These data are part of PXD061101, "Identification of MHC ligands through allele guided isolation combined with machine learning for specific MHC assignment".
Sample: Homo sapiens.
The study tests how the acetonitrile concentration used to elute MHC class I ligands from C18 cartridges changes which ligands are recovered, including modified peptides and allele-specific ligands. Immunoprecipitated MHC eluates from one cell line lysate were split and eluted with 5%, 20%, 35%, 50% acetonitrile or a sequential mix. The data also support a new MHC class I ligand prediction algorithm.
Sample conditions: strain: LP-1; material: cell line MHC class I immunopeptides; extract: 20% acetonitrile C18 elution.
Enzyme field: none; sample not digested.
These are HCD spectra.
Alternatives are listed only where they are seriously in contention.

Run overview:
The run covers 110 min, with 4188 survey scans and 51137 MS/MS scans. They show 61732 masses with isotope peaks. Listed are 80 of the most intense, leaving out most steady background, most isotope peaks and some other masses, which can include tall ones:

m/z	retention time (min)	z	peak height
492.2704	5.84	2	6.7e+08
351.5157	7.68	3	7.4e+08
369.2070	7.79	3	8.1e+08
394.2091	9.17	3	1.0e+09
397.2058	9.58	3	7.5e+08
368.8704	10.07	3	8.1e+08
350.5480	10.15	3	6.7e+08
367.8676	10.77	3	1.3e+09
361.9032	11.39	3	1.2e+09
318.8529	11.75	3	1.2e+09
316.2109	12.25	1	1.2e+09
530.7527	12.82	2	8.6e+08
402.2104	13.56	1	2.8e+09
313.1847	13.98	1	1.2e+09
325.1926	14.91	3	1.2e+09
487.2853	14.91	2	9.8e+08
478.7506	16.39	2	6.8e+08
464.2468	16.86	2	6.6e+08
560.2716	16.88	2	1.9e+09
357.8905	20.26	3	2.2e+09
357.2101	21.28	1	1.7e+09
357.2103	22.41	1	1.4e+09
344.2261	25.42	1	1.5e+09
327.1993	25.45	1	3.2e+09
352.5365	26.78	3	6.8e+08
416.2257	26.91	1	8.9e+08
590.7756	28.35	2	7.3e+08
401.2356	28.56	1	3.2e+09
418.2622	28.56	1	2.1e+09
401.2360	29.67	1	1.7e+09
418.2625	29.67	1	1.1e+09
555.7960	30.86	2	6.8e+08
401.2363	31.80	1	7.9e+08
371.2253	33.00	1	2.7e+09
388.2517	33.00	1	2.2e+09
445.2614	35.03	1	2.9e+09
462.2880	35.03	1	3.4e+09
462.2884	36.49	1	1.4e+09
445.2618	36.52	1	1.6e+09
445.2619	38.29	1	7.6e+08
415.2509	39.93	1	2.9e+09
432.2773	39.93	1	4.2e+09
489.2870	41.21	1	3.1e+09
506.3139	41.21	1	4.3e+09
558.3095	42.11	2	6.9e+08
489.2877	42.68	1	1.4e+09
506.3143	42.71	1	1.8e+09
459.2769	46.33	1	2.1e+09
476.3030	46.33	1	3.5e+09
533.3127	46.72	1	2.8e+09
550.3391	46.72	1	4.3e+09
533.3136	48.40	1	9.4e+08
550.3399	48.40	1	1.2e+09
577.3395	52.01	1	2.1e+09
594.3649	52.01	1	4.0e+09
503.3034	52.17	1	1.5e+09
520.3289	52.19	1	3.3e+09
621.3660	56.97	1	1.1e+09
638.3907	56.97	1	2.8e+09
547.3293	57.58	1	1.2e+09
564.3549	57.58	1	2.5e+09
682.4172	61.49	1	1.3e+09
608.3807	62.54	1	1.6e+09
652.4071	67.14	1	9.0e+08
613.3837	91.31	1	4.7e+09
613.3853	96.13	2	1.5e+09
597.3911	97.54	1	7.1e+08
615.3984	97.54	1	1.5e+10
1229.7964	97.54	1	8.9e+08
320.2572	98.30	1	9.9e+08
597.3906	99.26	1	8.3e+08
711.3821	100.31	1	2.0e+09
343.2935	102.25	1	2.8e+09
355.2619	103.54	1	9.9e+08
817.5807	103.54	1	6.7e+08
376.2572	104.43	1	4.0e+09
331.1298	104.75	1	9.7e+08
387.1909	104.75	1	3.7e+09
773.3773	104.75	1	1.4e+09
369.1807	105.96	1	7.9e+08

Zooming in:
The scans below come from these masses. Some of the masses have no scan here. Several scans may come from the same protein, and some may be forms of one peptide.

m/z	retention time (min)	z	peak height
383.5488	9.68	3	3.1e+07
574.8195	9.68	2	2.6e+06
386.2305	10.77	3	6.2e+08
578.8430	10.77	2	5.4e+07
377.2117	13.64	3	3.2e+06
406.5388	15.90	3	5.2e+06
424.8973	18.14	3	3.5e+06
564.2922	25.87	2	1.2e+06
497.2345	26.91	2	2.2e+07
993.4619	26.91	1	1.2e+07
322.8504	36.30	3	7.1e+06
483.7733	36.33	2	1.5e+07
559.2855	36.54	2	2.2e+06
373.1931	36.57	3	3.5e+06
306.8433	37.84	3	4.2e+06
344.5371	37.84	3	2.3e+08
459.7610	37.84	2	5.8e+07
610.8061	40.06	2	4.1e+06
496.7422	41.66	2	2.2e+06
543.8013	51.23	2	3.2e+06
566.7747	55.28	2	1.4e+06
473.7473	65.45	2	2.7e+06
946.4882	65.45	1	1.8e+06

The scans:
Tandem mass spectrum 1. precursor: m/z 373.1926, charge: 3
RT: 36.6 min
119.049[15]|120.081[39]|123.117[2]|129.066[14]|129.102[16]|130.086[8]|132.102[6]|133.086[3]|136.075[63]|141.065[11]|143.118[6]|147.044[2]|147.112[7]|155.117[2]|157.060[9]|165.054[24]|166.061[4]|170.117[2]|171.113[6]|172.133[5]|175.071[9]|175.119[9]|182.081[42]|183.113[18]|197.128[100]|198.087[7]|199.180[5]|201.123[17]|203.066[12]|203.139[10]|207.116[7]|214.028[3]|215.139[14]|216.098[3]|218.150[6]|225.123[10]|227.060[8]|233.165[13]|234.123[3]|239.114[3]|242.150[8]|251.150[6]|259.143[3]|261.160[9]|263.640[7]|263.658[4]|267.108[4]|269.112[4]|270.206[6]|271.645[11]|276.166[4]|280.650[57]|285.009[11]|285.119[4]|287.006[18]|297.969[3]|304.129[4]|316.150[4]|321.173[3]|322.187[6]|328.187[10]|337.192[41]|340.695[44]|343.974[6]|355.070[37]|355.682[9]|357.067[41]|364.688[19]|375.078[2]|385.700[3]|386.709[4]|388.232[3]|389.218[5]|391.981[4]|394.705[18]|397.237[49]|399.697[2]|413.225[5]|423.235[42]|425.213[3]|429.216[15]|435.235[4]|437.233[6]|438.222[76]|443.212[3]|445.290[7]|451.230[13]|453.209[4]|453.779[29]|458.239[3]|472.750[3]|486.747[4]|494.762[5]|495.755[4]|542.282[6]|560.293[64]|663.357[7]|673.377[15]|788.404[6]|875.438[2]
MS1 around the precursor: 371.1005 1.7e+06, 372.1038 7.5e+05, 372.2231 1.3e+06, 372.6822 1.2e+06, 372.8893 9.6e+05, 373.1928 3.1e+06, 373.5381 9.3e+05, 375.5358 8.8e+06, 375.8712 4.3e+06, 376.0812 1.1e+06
Best hit: ELSDIHTRF (99%)
Source protein: Rho guanine nucleotide exchange factor 2 (ARHGEF2, Q92974)
What each peak is: 322.19 y2+, 423.24 y3+, 560.29 y4+, 280.65 y4++, 673.38 y5+, 337.19 y5++, 788.40 y6+, 394.71 y6++, 875.44 y7+, 438.22 y7++, 494.76 y8++, 542.28 y4-H2O+, 271.65 y4-H2O++, 328.19 y5-H2O++, 385.70 y6-H2O++, 429.22 y7-H2O++, 225.12 b2-H2O+, 215.14 a2+, 316.15 int LSD, 453.21 int SDIH, 120.08 imm F

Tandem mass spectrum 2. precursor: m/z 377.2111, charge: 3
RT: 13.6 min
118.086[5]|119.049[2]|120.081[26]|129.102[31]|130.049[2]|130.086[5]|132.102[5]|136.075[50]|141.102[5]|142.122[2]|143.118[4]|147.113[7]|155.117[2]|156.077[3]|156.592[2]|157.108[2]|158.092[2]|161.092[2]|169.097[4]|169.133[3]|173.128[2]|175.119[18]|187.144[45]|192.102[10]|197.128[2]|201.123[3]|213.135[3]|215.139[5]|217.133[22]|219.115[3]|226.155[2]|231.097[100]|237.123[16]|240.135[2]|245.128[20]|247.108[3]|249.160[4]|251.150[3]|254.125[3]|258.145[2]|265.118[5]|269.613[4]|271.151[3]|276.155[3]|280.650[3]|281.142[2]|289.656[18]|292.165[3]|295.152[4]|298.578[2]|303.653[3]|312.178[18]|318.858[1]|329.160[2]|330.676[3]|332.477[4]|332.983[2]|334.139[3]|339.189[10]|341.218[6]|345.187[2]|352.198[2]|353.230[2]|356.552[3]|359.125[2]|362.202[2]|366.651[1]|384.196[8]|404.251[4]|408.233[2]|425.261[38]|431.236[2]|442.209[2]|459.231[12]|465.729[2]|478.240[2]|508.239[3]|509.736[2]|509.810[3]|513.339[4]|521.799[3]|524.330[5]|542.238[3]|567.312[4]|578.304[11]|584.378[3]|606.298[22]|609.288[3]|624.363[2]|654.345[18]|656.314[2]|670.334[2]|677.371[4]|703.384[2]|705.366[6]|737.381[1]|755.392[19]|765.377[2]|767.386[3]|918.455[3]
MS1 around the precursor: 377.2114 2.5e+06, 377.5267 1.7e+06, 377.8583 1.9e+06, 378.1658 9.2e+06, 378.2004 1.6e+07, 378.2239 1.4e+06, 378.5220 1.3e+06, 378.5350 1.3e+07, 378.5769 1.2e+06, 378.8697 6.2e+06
Best hit: STRNFVIHR (99%)
Source protein: Rho guanine nucleotide exchange factor 2 (ARHGEF2, Q92974)
What each peak is: 175.12 y1+, 312.18 y2+, 156.59 y2++, 425.26 y3+, 213.14 y3++, 524.33 y4+, 521.80 y8++, 345.19 b3+, 459.23 b4+, 606.30 b5+, 303.65 b5++, 705.37 b6+, 157.11 y1-H2O+, 158.09 y1-NH3+, 295.15 y2-NH3+, 408.23 y3-NH3+, 442.21 b4-NH3+, 161.09 a2+, 431.24 a4+, 578.30 a5+, 677.37 a6+, 120.08 imm F

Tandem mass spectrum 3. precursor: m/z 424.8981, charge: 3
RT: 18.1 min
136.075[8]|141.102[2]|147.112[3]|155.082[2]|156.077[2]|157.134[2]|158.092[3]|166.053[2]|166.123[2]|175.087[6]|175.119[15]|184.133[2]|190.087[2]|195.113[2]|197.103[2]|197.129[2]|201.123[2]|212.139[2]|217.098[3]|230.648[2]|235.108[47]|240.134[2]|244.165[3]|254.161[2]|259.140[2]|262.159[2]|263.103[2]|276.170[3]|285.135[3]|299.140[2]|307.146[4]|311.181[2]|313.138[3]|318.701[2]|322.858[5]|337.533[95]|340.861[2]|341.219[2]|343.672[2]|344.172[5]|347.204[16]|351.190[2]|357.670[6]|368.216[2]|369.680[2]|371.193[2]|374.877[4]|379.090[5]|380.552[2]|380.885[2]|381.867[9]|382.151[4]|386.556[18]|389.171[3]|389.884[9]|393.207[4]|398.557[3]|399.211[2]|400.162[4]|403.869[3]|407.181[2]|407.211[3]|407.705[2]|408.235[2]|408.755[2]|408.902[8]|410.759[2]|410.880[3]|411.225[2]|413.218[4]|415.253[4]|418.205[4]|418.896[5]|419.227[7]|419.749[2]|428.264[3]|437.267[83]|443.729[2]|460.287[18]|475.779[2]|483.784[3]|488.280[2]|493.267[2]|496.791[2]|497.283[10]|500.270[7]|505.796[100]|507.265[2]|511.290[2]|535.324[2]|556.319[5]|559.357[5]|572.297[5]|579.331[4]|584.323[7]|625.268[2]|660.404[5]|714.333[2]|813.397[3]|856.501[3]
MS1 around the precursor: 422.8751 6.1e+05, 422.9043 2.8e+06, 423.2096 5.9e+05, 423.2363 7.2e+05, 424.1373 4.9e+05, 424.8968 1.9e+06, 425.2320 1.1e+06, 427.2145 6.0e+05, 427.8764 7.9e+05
Best hit: DFHGRTVIATR (99%)
Source protein: Collagen alpha-1(XIX) chain (COL19A1, Q14993)
What each peak is: 175.12 y1+, 276.17 y2+, 347.20 y3+, 460.29 y4+, 230.65 y4++, 559.36 y5+, 660.40 y6+, 408.76 y7++, 437.27 y8++, 505.80 y9++, 337.53 y9+++, 579.33 y10++, 386.56 y10+++, 263.10 b2+, 400.16 b3+, 307.15 b5++, 714.33 b6+, 357.67 b6++, 813.40 b7+, 158.09 y1-NH3+, 259.14 y2-NH3+, 856.50 y8-NH3+, 428.26 y8-H2O++, 496.79 y9-H2O++, 497.28 y9-NH3++, 382.15 b3-H2O+, 235.11 a2+, 418.90 parent-H2O+++, 419.23 parent-NH3+++, 201.12 int TV, 285.14 int FH, 351.19 int HGR

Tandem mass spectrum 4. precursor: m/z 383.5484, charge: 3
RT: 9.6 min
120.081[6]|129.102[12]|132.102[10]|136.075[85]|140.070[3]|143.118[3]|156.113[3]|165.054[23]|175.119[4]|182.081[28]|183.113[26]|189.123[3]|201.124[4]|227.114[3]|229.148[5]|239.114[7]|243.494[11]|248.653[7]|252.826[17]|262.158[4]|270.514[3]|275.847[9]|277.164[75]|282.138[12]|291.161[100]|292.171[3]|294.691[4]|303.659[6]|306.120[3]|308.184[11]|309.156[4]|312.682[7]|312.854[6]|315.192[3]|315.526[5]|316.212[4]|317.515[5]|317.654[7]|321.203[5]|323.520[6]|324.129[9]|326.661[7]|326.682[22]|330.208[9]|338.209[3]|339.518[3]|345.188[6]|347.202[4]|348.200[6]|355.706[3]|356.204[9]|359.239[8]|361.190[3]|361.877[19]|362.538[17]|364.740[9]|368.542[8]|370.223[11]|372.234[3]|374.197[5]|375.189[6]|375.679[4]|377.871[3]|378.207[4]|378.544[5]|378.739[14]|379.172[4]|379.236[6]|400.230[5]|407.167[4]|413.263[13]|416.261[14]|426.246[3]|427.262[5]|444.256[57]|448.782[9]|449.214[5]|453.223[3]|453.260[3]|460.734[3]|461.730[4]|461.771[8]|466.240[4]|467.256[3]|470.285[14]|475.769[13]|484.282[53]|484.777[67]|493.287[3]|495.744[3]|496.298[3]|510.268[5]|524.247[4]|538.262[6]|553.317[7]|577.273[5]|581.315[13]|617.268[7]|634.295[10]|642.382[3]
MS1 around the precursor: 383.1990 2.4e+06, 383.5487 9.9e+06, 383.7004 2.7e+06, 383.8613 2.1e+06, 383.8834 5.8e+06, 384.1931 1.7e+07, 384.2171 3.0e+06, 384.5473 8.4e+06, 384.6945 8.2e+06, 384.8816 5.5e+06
Best hit: RFRKAPPNY (99%)
Source protein: RNA polymerase-associated protein RTF1 homolog (RTF1, Q92541)
What each peak is: 182.08 y1+, 345.19 y6++, 294.69 b4++, 330.21 b5++, 378.74 b6++, 427.26 b7++, 484.28 b8++, 642.38 b5-NH3+, 321.20 b5-H2O++, 370.22 b6-NH3++, 475.77 b8-NH3++, 377.87 parent-NH3+++, 309.16 int PPN, 120.08 imm F, 136.08 imm Y, 378.21 parent-NH3+++ iso1, 378.54 parent-NH3+++ iso2

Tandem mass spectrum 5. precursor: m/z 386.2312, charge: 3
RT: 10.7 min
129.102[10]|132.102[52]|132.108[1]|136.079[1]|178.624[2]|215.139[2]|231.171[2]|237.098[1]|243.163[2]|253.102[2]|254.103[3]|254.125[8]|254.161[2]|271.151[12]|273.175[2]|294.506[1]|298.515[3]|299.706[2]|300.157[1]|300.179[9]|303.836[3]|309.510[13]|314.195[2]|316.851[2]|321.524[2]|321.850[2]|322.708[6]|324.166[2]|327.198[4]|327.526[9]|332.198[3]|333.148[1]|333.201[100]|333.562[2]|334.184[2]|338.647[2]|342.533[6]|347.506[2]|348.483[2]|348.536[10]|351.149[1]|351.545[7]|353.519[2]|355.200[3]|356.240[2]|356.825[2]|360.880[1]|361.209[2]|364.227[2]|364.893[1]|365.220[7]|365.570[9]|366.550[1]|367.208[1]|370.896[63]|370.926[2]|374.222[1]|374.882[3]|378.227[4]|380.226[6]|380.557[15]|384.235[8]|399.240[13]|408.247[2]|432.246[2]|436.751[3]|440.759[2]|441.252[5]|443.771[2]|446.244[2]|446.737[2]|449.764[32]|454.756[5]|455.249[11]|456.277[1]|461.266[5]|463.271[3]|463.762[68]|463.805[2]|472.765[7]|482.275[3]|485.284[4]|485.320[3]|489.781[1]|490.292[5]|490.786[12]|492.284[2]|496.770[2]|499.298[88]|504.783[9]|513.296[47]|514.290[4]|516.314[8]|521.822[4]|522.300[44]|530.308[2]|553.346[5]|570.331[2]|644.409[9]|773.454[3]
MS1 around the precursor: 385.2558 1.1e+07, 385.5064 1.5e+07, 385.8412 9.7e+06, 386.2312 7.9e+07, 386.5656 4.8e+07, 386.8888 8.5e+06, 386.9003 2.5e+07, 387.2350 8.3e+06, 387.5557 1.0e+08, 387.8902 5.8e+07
Best hit: NRIEKREVL (99%)
Source protein: RNA polymerase-associated protein RTF1 homolog (RTF1, Q92541)
What each peak is: 132.10 y1+, 231.17 y2+, 516.31 y4+, 644.41 y5+, 322.71 y5++, 773.45 y6+, 443.77 y7++, 521.82 y8++, 271.15 b2+, 136.08 b2++, 384.24 b3+, 399.24 b6++, 463.76 b7++, 513.30 b8++, 314.20 y5-NH3++, 378.23 y6-H2O++, 254.13 b2-NH3+, 367.21 b3-NH3+, 454.76 b7-H2O++, 455.25 b7-NH3++, 504.78 b8-NH3++, 356.24 a3+, 380.23 parent-H2O+++, 380.56 parent-NH3+++

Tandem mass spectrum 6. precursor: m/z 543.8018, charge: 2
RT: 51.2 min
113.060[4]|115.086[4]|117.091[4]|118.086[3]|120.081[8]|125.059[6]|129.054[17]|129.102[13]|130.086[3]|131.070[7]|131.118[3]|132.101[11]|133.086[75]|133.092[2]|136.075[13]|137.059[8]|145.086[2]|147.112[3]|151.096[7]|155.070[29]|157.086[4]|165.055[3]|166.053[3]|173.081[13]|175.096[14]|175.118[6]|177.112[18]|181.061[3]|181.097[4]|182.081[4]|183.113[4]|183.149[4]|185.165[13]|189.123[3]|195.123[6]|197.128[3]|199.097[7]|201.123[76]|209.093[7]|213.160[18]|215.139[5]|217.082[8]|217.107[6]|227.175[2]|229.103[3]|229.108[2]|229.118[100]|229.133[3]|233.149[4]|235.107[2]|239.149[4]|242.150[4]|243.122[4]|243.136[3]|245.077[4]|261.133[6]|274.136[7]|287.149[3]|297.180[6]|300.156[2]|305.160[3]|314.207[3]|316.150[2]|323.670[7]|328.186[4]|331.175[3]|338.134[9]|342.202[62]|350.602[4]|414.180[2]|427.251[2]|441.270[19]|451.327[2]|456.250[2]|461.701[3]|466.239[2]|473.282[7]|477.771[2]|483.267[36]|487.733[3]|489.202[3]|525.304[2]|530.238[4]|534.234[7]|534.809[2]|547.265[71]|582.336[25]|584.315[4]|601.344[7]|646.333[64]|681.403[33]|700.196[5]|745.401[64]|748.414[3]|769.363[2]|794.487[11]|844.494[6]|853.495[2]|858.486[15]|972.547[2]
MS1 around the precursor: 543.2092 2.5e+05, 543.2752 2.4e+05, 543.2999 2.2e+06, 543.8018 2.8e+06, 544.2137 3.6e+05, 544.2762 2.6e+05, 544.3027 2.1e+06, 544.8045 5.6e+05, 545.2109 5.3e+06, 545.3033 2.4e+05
Best hit: DLLVVPM[+15.9949]QR (90%)
Source protein: Guanine nucleotide exchange factor VAV2 (VAV2, P52735) (or a close relative)
What each peak is: 175.12 y1+, 547.27 y4+, 274.14 y4++, 646.33 y5+, 323.67 y5++, 745.40 y6+, 858.49 y7+, 229.12 b2+, 342.20 b3+, 441.27 b4+, 483.27 y4-CH4SO+, 530.24 y4-NH3+, 582.34 y5-CH4SO+, 681.40 y6-CH4SO+, 794.49 y7-CH4SO+, 477.77 y8-NH3++, 201.12 a2+, 314.21 a3+, 185.17 int LV-CO, 197.13 int VP, 213.16 int LV, 227.18 int LL

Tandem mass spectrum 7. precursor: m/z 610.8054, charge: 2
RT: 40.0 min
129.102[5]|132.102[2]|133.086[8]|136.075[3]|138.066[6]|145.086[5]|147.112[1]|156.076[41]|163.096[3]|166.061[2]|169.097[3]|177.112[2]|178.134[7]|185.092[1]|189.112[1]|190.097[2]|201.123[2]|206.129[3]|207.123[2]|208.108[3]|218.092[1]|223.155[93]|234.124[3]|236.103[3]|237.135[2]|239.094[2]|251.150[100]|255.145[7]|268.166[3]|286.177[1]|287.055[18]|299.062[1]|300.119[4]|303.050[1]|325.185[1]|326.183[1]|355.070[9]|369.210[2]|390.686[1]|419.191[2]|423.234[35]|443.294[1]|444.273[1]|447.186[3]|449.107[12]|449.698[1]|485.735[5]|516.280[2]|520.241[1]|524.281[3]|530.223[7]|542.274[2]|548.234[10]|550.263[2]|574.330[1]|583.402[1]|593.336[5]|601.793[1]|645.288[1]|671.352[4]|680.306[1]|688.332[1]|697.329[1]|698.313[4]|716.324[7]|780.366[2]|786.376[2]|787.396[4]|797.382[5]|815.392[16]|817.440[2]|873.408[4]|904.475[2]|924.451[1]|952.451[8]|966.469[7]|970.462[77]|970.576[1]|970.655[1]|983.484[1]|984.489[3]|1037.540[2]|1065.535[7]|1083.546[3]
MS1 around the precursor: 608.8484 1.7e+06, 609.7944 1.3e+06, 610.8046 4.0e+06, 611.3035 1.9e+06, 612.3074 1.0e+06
Best hit: HLPSDFTPAVH (99%)
Source protein: Hemoglobin subunit alpha (HBA, P01966, Bos taurus) (or a close relative), a common contaminant
What each peak is: 156.08 y1+, 255.15 y2+, 326.18 y3+, 423.23 y4+, 524.28 y5+, 671.35 y6+, 786.38 y7+, 873.41 y8+, 970.46 y9+, 485.74 y9++, 1083.55 y10+, 542.27 y10++, 251.15 b2+, 550.26 b5+, 697.33 b6+, 966.47 b9+, 1065.54 b10+, 138.07 y1-H2O+, 237.14 y2-H2O+, 952.45 y9-H2O+, 780.37 b7-H2O+, 390.69 b7-H2O++, 223.16 a2+, 1037.54 a10+, 169.10 int PA, 185.09 int PS, 268.17 int PAV, 300.12 int PSD, 369.21 int TPAV, 447.19 int PSDF, 548.23 int PSDFT, 645.29 int PSDFTP

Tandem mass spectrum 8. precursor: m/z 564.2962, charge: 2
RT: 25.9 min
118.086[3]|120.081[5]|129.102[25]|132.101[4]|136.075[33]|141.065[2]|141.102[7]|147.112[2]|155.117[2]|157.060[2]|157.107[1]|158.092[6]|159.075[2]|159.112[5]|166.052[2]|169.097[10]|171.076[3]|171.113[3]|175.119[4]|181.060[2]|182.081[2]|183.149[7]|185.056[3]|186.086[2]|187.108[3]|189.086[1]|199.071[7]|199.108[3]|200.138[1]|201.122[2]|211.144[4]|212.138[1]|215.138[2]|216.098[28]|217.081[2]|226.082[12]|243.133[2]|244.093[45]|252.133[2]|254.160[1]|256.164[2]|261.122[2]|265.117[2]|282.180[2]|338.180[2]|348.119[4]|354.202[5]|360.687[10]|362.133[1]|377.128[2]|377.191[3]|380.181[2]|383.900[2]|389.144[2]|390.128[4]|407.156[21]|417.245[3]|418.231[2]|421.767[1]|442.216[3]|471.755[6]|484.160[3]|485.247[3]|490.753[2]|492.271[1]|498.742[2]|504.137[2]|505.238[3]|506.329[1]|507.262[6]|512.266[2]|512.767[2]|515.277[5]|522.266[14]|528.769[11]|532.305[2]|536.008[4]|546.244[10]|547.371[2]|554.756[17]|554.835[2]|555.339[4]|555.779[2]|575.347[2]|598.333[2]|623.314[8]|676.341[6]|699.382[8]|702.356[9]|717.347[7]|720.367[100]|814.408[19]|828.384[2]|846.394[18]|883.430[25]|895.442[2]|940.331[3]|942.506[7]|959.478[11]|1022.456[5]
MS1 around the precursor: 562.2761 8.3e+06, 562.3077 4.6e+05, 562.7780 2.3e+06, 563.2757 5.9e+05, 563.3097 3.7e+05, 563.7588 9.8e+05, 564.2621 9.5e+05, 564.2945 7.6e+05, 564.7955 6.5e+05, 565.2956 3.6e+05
Best hit: NAKDTIFYR (90%)
Source protein: Peregrin (BRPF1, P55201)
What each peak is: 175.12 y1+, 338.18 y2+, 485.25 y3+, 598.33 y4+, 699.38 y5+, 814.41 y6+, 942.51 y7+, 471.76 y7++, 186.09 b2+, 157.11 y1-H2O+, 158.09 a2+, 555.78 parent-NH3++, 120.08 imm F, 136.08 imm Y

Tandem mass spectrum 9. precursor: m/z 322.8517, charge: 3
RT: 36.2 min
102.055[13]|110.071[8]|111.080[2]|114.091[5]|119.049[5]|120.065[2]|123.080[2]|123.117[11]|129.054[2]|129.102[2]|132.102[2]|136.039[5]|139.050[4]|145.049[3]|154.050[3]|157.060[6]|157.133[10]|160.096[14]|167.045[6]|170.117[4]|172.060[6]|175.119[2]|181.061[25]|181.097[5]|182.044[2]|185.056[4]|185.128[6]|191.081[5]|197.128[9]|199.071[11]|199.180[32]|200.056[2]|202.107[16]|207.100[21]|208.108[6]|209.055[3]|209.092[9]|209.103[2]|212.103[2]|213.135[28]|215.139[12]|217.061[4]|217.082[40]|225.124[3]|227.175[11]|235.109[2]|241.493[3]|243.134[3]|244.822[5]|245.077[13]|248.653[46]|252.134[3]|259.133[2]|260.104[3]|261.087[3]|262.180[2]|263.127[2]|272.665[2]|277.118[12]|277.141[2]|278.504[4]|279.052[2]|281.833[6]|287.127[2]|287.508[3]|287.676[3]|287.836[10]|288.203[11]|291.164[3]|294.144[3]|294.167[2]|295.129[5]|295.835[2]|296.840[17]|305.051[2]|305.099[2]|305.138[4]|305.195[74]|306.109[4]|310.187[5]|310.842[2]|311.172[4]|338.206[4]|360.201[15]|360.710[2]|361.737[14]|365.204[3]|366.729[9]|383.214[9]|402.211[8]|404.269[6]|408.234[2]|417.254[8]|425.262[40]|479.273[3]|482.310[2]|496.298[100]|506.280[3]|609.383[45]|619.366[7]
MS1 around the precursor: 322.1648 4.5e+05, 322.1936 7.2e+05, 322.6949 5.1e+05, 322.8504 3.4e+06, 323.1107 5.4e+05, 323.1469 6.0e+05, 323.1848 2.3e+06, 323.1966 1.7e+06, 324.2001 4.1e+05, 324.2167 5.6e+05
Best hit: DEILAHRL (99%)
Source protein: DNA-directed RNA polymerases I and III subunit RPAC1 (POLR1C, O15160)
What each peak is: 132.10 y1+, 288.20 y2+, 425.26 y3+, 213.14 y3++, 496.30 y4+, 248.65 y4++, 609.38 y5+, 305.20 y5++, 361.74 y6++, 241.49 y6+++, 245.08 b2+, 114.09 y1-H2O+, 408.23 y3-NH3+, 479.27 y4-NH3+, 417.25 y7-H2O++, 217.08 a2+, 157.13 int LA-CO, 185.13 int LA, 199.18 int IL-CO, 209.10 int AH, 215.14 int EI-CO, 225.12 int EI-H2O, 227.18 int IL, 243.13 int EI, 294.17 int HR, 365.20 int AHR, 102.06 imm E, 110.07 imm H

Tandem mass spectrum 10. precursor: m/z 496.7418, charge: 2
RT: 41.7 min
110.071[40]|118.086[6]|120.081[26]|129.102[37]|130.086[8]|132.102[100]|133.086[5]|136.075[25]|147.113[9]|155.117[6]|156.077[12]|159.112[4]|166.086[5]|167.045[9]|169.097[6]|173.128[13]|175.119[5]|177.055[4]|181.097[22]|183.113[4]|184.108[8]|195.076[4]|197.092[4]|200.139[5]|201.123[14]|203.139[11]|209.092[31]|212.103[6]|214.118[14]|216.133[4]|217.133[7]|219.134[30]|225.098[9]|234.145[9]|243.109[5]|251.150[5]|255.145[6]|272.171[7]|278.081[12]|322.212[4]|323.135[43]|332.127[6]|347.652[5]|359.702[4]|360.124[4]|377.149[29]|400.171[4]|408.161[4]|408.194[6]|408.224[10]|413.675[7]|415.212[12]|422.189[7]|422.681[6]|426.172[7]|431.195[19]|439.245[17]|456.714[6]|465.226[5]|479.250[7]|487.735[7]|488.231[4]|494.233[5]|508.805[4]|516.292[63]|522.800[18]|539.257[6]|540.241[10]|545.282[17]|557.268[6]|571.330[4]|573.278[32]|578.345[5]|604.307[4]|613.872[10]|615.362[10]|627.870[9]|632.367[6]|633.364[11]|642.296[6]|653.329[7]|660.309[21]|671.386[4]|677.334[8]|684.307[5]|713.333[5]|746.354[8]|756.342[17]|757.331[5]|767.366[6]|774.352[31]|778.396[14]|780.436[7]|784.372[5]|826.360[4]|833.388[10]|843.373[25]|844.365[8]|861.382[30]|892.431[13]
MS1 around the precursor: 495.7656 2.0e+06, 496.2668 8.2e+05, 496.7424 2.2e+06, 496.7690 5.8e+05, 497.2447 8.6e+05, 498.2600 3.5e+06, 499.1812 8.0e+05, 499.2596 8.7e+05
Best hit: [-17.0265]-QPNLHSNSL (99%)
Source protein: Ubiquitin carboxyl-terminal hydrolase 42 (USP42, Q9H9J4)
What each peak is: 132.10 y1+, 219.13 y2+, 557.27 y5+, 209.09 b2+, 323.14 b3+, 573.28 b5+, 660.31 b6+, 774.35 b7+, 861.38 b8+, 431.20 b8++, 201.12 y2-H2O+, 539.26 y5-H2O+, 540.24 y5-NH3+, 653.33 y6-NH3+, 767.37 y7-NH3+, 642.30 b6-H2O+, 756.34 b7-H2O+, 757.33 b7-NH3+, 843.37 b8-H2O+, 844.37 b8-NH3+, 422.19 b8-H2O++, 422.68 b8-NH3++, 181.10 a2+, 545.28 a5+, 746.35 a7+, 833.39 a8+, 487.74 parent-H2O++, 488.23 parent-NH3++, 184.11 int PN-CO, 212.10 int PN, 225.10 int HS, 251.15 int LH, 426.17 int HSNS, 110.07 imm H

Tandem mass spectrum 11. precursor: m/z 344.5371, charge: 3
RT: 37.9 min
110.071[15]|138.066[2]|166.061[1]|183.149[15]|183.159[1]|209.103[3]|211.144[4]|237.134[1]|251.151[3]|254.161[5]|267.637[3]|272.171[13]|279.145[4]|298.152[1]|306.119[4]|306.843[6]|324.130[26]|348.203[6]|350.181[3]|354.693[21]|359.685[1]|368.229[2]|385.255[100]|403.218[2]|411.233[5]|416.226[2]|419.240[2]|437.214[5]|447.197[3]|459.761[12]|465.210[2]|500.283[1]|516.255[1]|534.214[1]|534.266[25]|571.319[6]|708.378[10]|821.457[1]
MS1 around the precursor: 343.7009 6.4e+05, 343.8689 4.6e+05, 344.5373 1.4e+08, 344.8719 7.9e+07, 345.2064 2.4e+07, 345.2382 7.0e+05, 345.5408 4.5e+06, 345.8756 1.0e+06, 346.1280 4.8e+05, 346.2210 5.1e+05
Best hit: IPIHADPRL (99%)
Source protein: DNA-directed RNA polymerases I and III subunit RPAC1 (POLR1C, O15160)
What each peak is: 385.26 y3+, 500.28 y4+, 571.32 y5+, 708.38 y6+, 354.69 y6++, 821.46 y7+, 411.23 y7++, 459.76 y8++, 306.84 y8+++, 211.14 b2+, 368.23 y3-NH3+, 183.15 a2+, 209.10 int HA, 251.15 int IH, 254.16 int PR, 324.13 int HAD, 348.20 int PIH, 419.24 int PIHA, 437.21 int IHAD, 534.27 int PIHAD, 110.07 imm H

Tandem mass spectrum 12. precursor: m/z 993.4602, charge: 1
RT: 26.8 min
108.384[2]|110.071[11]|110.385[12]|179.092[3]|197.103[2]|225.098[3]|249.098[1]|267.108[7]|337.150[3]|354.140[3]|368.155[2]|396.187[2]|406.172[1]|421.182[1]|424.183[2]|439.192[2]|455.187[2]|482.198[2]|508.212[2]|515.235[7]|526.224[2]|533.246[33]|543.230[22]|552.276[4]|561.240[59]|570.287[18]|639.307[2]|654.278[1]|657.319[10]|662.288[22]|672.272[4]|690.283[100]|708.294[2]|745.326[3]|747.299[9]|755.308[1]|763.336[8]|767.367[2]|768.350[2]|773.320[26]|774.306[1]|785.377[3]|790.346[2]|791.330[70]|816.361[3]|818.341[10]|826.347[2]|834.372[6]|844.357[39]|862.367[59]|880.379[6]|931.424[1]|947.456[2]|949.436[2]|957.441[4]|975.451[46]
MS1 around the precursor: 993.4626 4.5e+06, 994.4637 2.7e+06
Best hit: [-17.0265]-QPQSHETAL (99%)
Source protein: Poly [ADP-ribose] polymerase tankyrase-1 (TNKS, O95271)
What each peak is: 570.29 y5+, 657.32 y6+, 785.38 y7+, 337.15 b3+, 424.18 b4+, 561.24 b5+, 690.28 b6+, 791.33 b7+, 862.37 b8+, 552.28 y5-H2O+, 639.31 y6-H2O+, 767.37 y7-H2O+, 768.35 y7-NH3+, 406.17 b4-H2O+, 543.23 b5-H2O+, 672.27 b6-H2O+, 773.32 b7-H2O+, 774.31 b7-NH3+, 844.36 b8-H2O+, 396.19 a4+, 533.25 a5+, 662.29 a6+, 763.34 a7+, 834.37 a8+, 975.45 parent-H2O+, 197.10 int SH-CO, 225.10 int SH, 249.10 int HE-H2O, 267.11 int HE, 354.14 int SHE, 368.16 int HET, 439.19 int HETA, 455.19 int SHET, 482.20 int QSHE, 110.07 imm H

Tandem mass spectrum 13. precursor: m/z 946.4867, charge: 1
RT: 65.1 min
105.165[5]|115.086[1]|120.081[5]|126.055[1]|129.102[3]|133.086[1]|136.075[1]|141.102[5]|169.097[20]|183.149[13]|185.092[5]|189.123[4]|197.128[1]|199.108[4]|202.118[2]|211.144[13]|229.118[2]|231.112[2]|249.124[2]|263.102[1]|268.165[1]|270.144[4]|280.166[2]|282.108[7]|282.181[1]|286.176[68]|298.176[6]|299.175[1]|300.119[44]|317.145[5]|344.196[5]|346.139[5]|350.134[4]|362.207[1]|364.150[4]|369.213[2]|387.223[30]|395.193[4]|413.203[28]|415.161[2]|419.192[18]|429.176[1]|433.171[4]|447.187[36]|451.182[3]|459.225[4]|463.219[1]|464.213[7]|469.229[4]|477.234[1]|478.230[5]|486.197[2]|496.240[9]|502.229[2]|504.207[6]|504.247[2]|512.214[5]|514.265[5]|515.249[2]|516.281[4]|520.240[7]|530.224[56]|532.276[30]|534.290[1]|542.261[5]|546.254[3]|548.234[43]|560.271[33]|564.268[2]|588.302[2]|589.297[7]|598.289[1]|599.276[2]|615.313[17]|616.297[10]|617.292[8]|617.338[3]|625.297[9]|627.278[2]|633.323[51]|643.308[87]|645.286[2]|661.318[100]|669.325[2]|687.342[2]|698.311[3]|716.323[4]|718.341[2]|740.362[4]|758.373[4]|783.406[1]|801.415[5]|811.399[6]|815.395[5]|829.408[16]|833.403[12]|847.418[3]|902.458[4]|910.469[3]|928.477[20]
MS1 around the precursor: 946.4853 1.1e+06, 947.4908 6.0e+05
Best hit: LPSDFTPAV (99%)
Source protein: Hemoglobin subunit alpha (HBA, P01966, Bos taurus) (or a close relative), a common contaminant
What each peak is: 189.12 y2+, 286.18 y3+, 387.22 y4+, 534.29 y5+, 833.40 y8+, 211.14 b2+, 298.18 b3+, 413.20 b4+, 560.27 b5+, 661.32 b6+, 758.37 b7+, 829.41 b8+, 268.17 y3-H2O+, 369.21 y4-H2O+, 516.28 y5-H2O+, 718.34 y7-H2O+, 815.40 y8-H2O+, 395.19 b4-H2O+, 542.26 b5-H2O+, 643.31 b6-H2O+, 740.36 b7-H2O+, 811.40 b8-H2O+, 183.15 a2+, 532.28 a5+, 633.32 a6+, 801.42 a8+, 928.48 parent-H2O+, 141.10 int PA-CO, 169.10 int PA, 185.09 int PS, 199.11 int TP, 231.11 int FT-H2O, 249.12 int FT, 263.10 int DF, 270.14 int TPA, 282.11 int PSD-H2O, 300.12 int PSD, 346.14 int DFT-H2O, 350.13 int SDF, 364.15 int DFT, 447.19 int PSDF, 451.18 int SDFT, 548.23 int PSDFT, 645.29 int PSDFTP, 120.08 imm F

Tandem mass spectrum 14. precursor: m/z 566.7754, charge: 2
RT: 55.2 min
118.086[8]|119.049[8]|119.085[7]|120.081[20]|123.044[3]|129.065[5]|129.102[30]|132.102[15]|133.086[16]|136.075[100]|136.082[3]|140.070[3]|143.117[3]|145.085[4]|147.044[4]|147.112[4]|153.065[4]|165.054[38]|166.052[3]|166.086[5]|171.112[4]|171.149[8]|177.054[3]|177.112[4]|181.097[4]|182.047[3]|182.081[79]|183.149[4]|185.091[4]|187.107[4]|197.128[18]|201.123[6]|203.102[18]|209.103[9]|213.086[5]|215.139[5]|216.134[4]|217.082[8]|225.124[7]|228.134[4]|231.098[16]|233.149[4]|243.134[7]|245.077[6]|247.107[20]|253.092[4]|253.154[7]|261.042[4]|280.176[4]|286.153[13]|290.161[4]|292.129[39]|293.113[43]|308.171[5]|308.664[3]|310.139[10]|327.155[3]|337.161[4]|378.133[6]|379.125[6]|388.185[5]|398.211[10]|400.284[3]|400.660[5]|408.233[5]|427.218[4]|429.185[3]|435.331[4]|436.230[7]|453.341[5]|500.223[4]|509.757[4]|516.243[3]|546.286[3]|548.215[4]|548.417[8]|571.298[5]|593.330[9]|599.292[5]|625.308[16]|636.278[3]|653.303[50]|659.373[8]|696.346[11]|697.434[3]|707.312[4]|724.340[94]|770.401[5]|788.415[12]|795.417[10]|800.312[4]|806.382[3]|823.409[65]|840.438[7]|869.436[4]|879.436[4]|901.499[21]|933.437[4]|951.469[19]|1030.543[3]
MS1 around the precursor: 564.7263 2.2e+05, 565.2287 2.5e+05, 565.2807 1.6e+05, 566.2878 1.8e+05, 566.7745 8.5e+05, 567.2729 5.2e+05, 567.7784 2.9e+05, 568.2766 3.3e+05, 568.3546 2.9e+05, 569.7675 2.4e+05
Best hit: [-17.0265]-QLYQHAVQY (99%)
Source protein: Vacuolar protein sorting-associated protein 4B (VPS4B, O75351)
What each peak is: 182.08 y1+, 310.14 y2+, 225.12 b2+, 388.19 b3+, 516.24 b4+, 653.30 b5+, 327.16 b5++, 724.34 b6+, 823.41 b7+, 951.47 b8+, 292.13 y2-H2O+, 293.11 y2-NH3+, 636.28 b5-NH3+, 707.31 b6-NH3+, 806.38 b7-NH3+, 197.13 a2+, 625.31 a5+, 696.35 a6+, 795.42 a7+, 143.12 int AV-CO, 171.11 int AV, 209.10 int HA, 228.13 int VQ, 308.17 int HAV, 337.16 int QHA, 429.19 int YQH, 436.23 int QHAV, 500.22 int YQHA, 136.08 imm Y

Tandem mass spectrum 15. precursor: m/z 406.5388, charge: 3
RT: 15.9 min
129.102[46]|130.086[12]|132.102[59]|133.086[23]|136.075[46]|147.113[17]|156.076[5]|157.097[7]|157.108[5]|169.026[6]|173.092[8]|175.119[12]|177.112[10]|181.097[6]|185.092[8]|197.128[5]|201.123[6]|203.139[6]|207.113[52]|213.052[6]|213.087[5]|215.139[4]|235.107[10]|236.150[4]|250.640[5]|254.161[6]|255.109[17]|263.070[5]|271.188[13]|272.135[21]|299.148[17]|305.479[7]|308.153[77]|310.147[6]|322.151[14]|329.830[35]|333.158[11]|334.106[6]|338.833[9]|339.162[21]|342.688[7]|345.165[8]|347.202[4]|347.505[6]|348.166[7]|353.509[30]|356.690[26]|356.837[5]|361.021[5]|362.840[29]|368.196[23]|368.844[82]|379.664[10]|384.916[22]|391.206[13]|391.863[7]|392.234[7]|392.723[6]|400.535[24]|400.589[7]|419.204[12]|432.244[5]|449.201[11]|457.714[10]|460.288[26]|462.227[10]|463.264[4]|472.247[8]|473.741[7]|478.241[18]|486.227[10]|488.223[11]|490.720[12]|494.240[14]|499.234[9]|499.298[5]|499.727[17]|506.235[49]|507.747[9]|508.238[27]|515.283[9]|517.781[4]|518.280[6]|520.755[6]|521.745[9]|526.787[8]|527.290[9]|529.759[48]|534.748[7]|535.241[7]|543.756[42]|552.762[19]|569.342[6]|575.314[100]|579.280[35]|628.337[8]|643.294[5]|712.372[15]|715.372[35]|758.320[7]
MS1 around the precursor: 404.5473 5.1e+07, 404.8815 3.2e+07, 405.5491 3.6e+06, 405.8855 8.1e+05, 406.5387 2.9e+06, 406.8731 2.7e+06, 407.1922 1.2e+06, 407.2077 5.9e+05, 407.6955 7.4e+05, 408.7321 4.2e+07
Best hit: DRFSHDRTAL (99%)
Source protein: Ubiquitin carboxyl-terminal hydrolase 42 (USP42, Q9H9J4)
What each peak is: 132.10 y1+, 203.14 y2+, 460.29 y4+, 575.31 y5+, 712.37 y6+, 356.69 y6++, 473.74 y8++, 368.20 y9+++, 272.14 b2+, 419.20 b3+, 506.24 b4+, 643.29 b5+, 322.15 b5++, 758.32 b6+, 379.66 b6++, 457.71 b7++, 508.24 b8++, 543.76 b9++, 255.11 b2-NH3+, 488.22 b4-H2O+, 449.20 b7-NH3++, 499.23 b8-H2O++, 499.73 b8-NH3++, 534.75 b9-H2O++, 535.24 b9-NH3++, 391.21 a3+, 478.24 a4+, 400.54 parent-H2O+++

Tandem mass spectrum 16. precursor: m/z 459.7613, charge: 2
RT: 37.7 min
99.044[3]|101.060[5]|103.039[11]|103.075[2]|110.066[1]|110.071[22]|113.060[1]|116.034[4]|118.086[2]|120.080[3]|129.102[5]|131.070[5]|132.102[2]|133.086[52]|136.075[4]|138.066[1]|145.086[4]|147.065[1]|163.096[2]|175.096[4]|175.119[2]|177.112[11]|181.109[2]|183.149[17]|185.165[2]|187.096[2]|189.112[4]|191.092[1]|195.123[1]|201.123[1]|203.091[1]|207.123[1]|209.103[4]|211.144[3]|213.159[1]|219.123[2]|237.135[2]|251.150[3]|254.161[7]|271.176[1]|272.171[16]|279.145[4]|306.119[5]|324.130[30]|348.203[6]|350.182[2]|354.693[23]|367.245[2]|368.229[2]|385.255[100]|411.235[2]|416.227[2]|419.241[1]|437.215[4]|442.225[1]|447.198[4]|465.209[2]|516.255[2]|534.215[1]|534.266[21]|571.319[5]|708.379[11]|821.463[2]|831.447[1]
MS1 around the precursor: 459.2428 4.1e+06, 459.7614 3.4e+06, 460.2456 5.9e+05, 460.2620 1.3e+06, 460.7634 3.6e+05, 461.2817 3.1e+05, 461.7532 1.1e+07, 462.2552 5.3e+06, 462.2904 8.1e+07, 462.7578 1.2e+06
Compared with scan 11, the neutral mass is about 113.08 Da lighter. Recurring here: scan 11's y3+, y5+, y6+, y6++, y7+ and y7++.
Best hit: PIHADPRL (99%)
Source protein: DNA-directed RNA polymerases I and III subunit RPAC1 (POLR1C, O15160)
What each peak is: 132.10 y1+, 385.26 y3+, 571.32 y5+, 708.38 y6+, 354.69 y6++, 821.46 y7+, 411.24 y7++, 211.14 b2+, 348.20 b3+, 419.24 b4+, 534.27 b5+, 271.18 y2-NH3+, 367.25 y3-H2O+, 368.23 y3-NH3+, 516.26 b5-H2O+, 183.15 a2+, 181.11 int HA-CO, 209.10 int HA, 251.15 int IH, 254.16 int PR, 324.13 int HAD, 437.22 int IHAD, 110.07 imm H

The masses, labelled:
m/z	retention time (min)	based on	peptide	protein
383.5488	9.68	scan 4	RFRKAPPNY	RTF1
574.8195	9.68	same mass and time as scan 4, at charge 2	RFRKAPPNY	RTF1
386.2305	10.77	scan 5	NRIEKREVL	RTF1
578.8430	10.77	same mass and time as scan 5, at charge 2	NRIEKREVL	RTF1
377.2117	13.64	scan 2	STRNFVIHR	ARHGEF2
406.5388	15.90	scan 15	DRFSHDRTAL	USP42
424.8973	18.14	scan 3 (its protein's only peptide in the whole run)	DFHGRTVIATR	COL19A1 (rests on one peptide)
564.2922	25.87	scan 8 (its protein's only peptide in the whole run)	NAKDTIFYR	BRPF1 (rests on one peptide)
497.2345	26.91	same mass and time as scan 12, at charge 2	[-17.0265]-QPQSHETAL	TNKS
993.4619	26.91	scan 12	[-17.0265]-QPQSHETAL	TNKS
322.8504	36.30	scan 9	DEILAHRL	POLR1C
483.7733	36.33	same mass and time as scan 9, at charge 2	DEILAHRL	POLR1C
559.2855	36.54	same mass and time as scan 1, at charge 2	ELSDIHTRF	ARHGEF2
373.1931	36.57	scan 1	ELSDIHTRF	ARHGEF2
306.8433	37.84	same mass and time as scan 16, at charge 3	PIHADPRL	POLR1C
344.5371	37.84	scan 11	IPIHADPRL	POLR1C
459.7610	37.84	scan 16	PIHADPRL	POLR1C
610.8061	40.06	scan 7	HLPSDFTPAVH	HBA of Bos taurus (or a close relative), a contaminant
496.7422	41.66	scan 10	[-17.0265]-QPNLHSNSL	USP42
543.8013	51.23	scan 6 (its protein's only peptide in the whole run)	DLLVVPM[+15.9949]QR	VAV2 (or a close relative) (rests on one peptide)
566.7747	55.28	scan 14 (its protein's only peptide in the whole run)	[-17.0265]-QLYQHAVQY	VPS4B (rests on one peptide)
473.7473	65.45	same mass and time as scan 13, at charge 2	LPSDFTPAV	HBA of Bos taurus (or a close relative), a contaminant
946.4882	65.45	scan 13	LPSDFTPAV	HBA of Bos taurus (or a close relative), a contaminant

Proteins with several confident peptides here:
- Scans 1 and 2: 2 peptides of Rho guanine nucleotide exchange factor 2 (ARHGEF2, Q92974). These scans cover residues 285-293 and 309-317 of its 986 residues.
- Scans 4 and 5: 2 peptides of RNA polymerase-associated protein RTF1 homolog (RTF1, Q92541). These scans cover residues 210-218 and 501-509 of its 710 residues.
- Scans 7 and 13: 2 peptides of Hemoglobin subunit alpha (HBA, P01966, Bos taurus), a common contaminant. These scans cover residues 113-123 of its 142 residues.
- Scans 9, 11 and 16: 3 peptides of DNA-directed RNA polymerases I and III subunit RPAC1 (POLR1C, O15160). These scans cover residues 103-110 and 113-121 of its 346 residues.
- Scans 10 and 15: 2 peptides of Ubiquitin carboxyl-terminal hydrolase 42 (USP42, Q9H9J4). These scans cover residues 538-546 and 1130-1139 of its 1324 residues.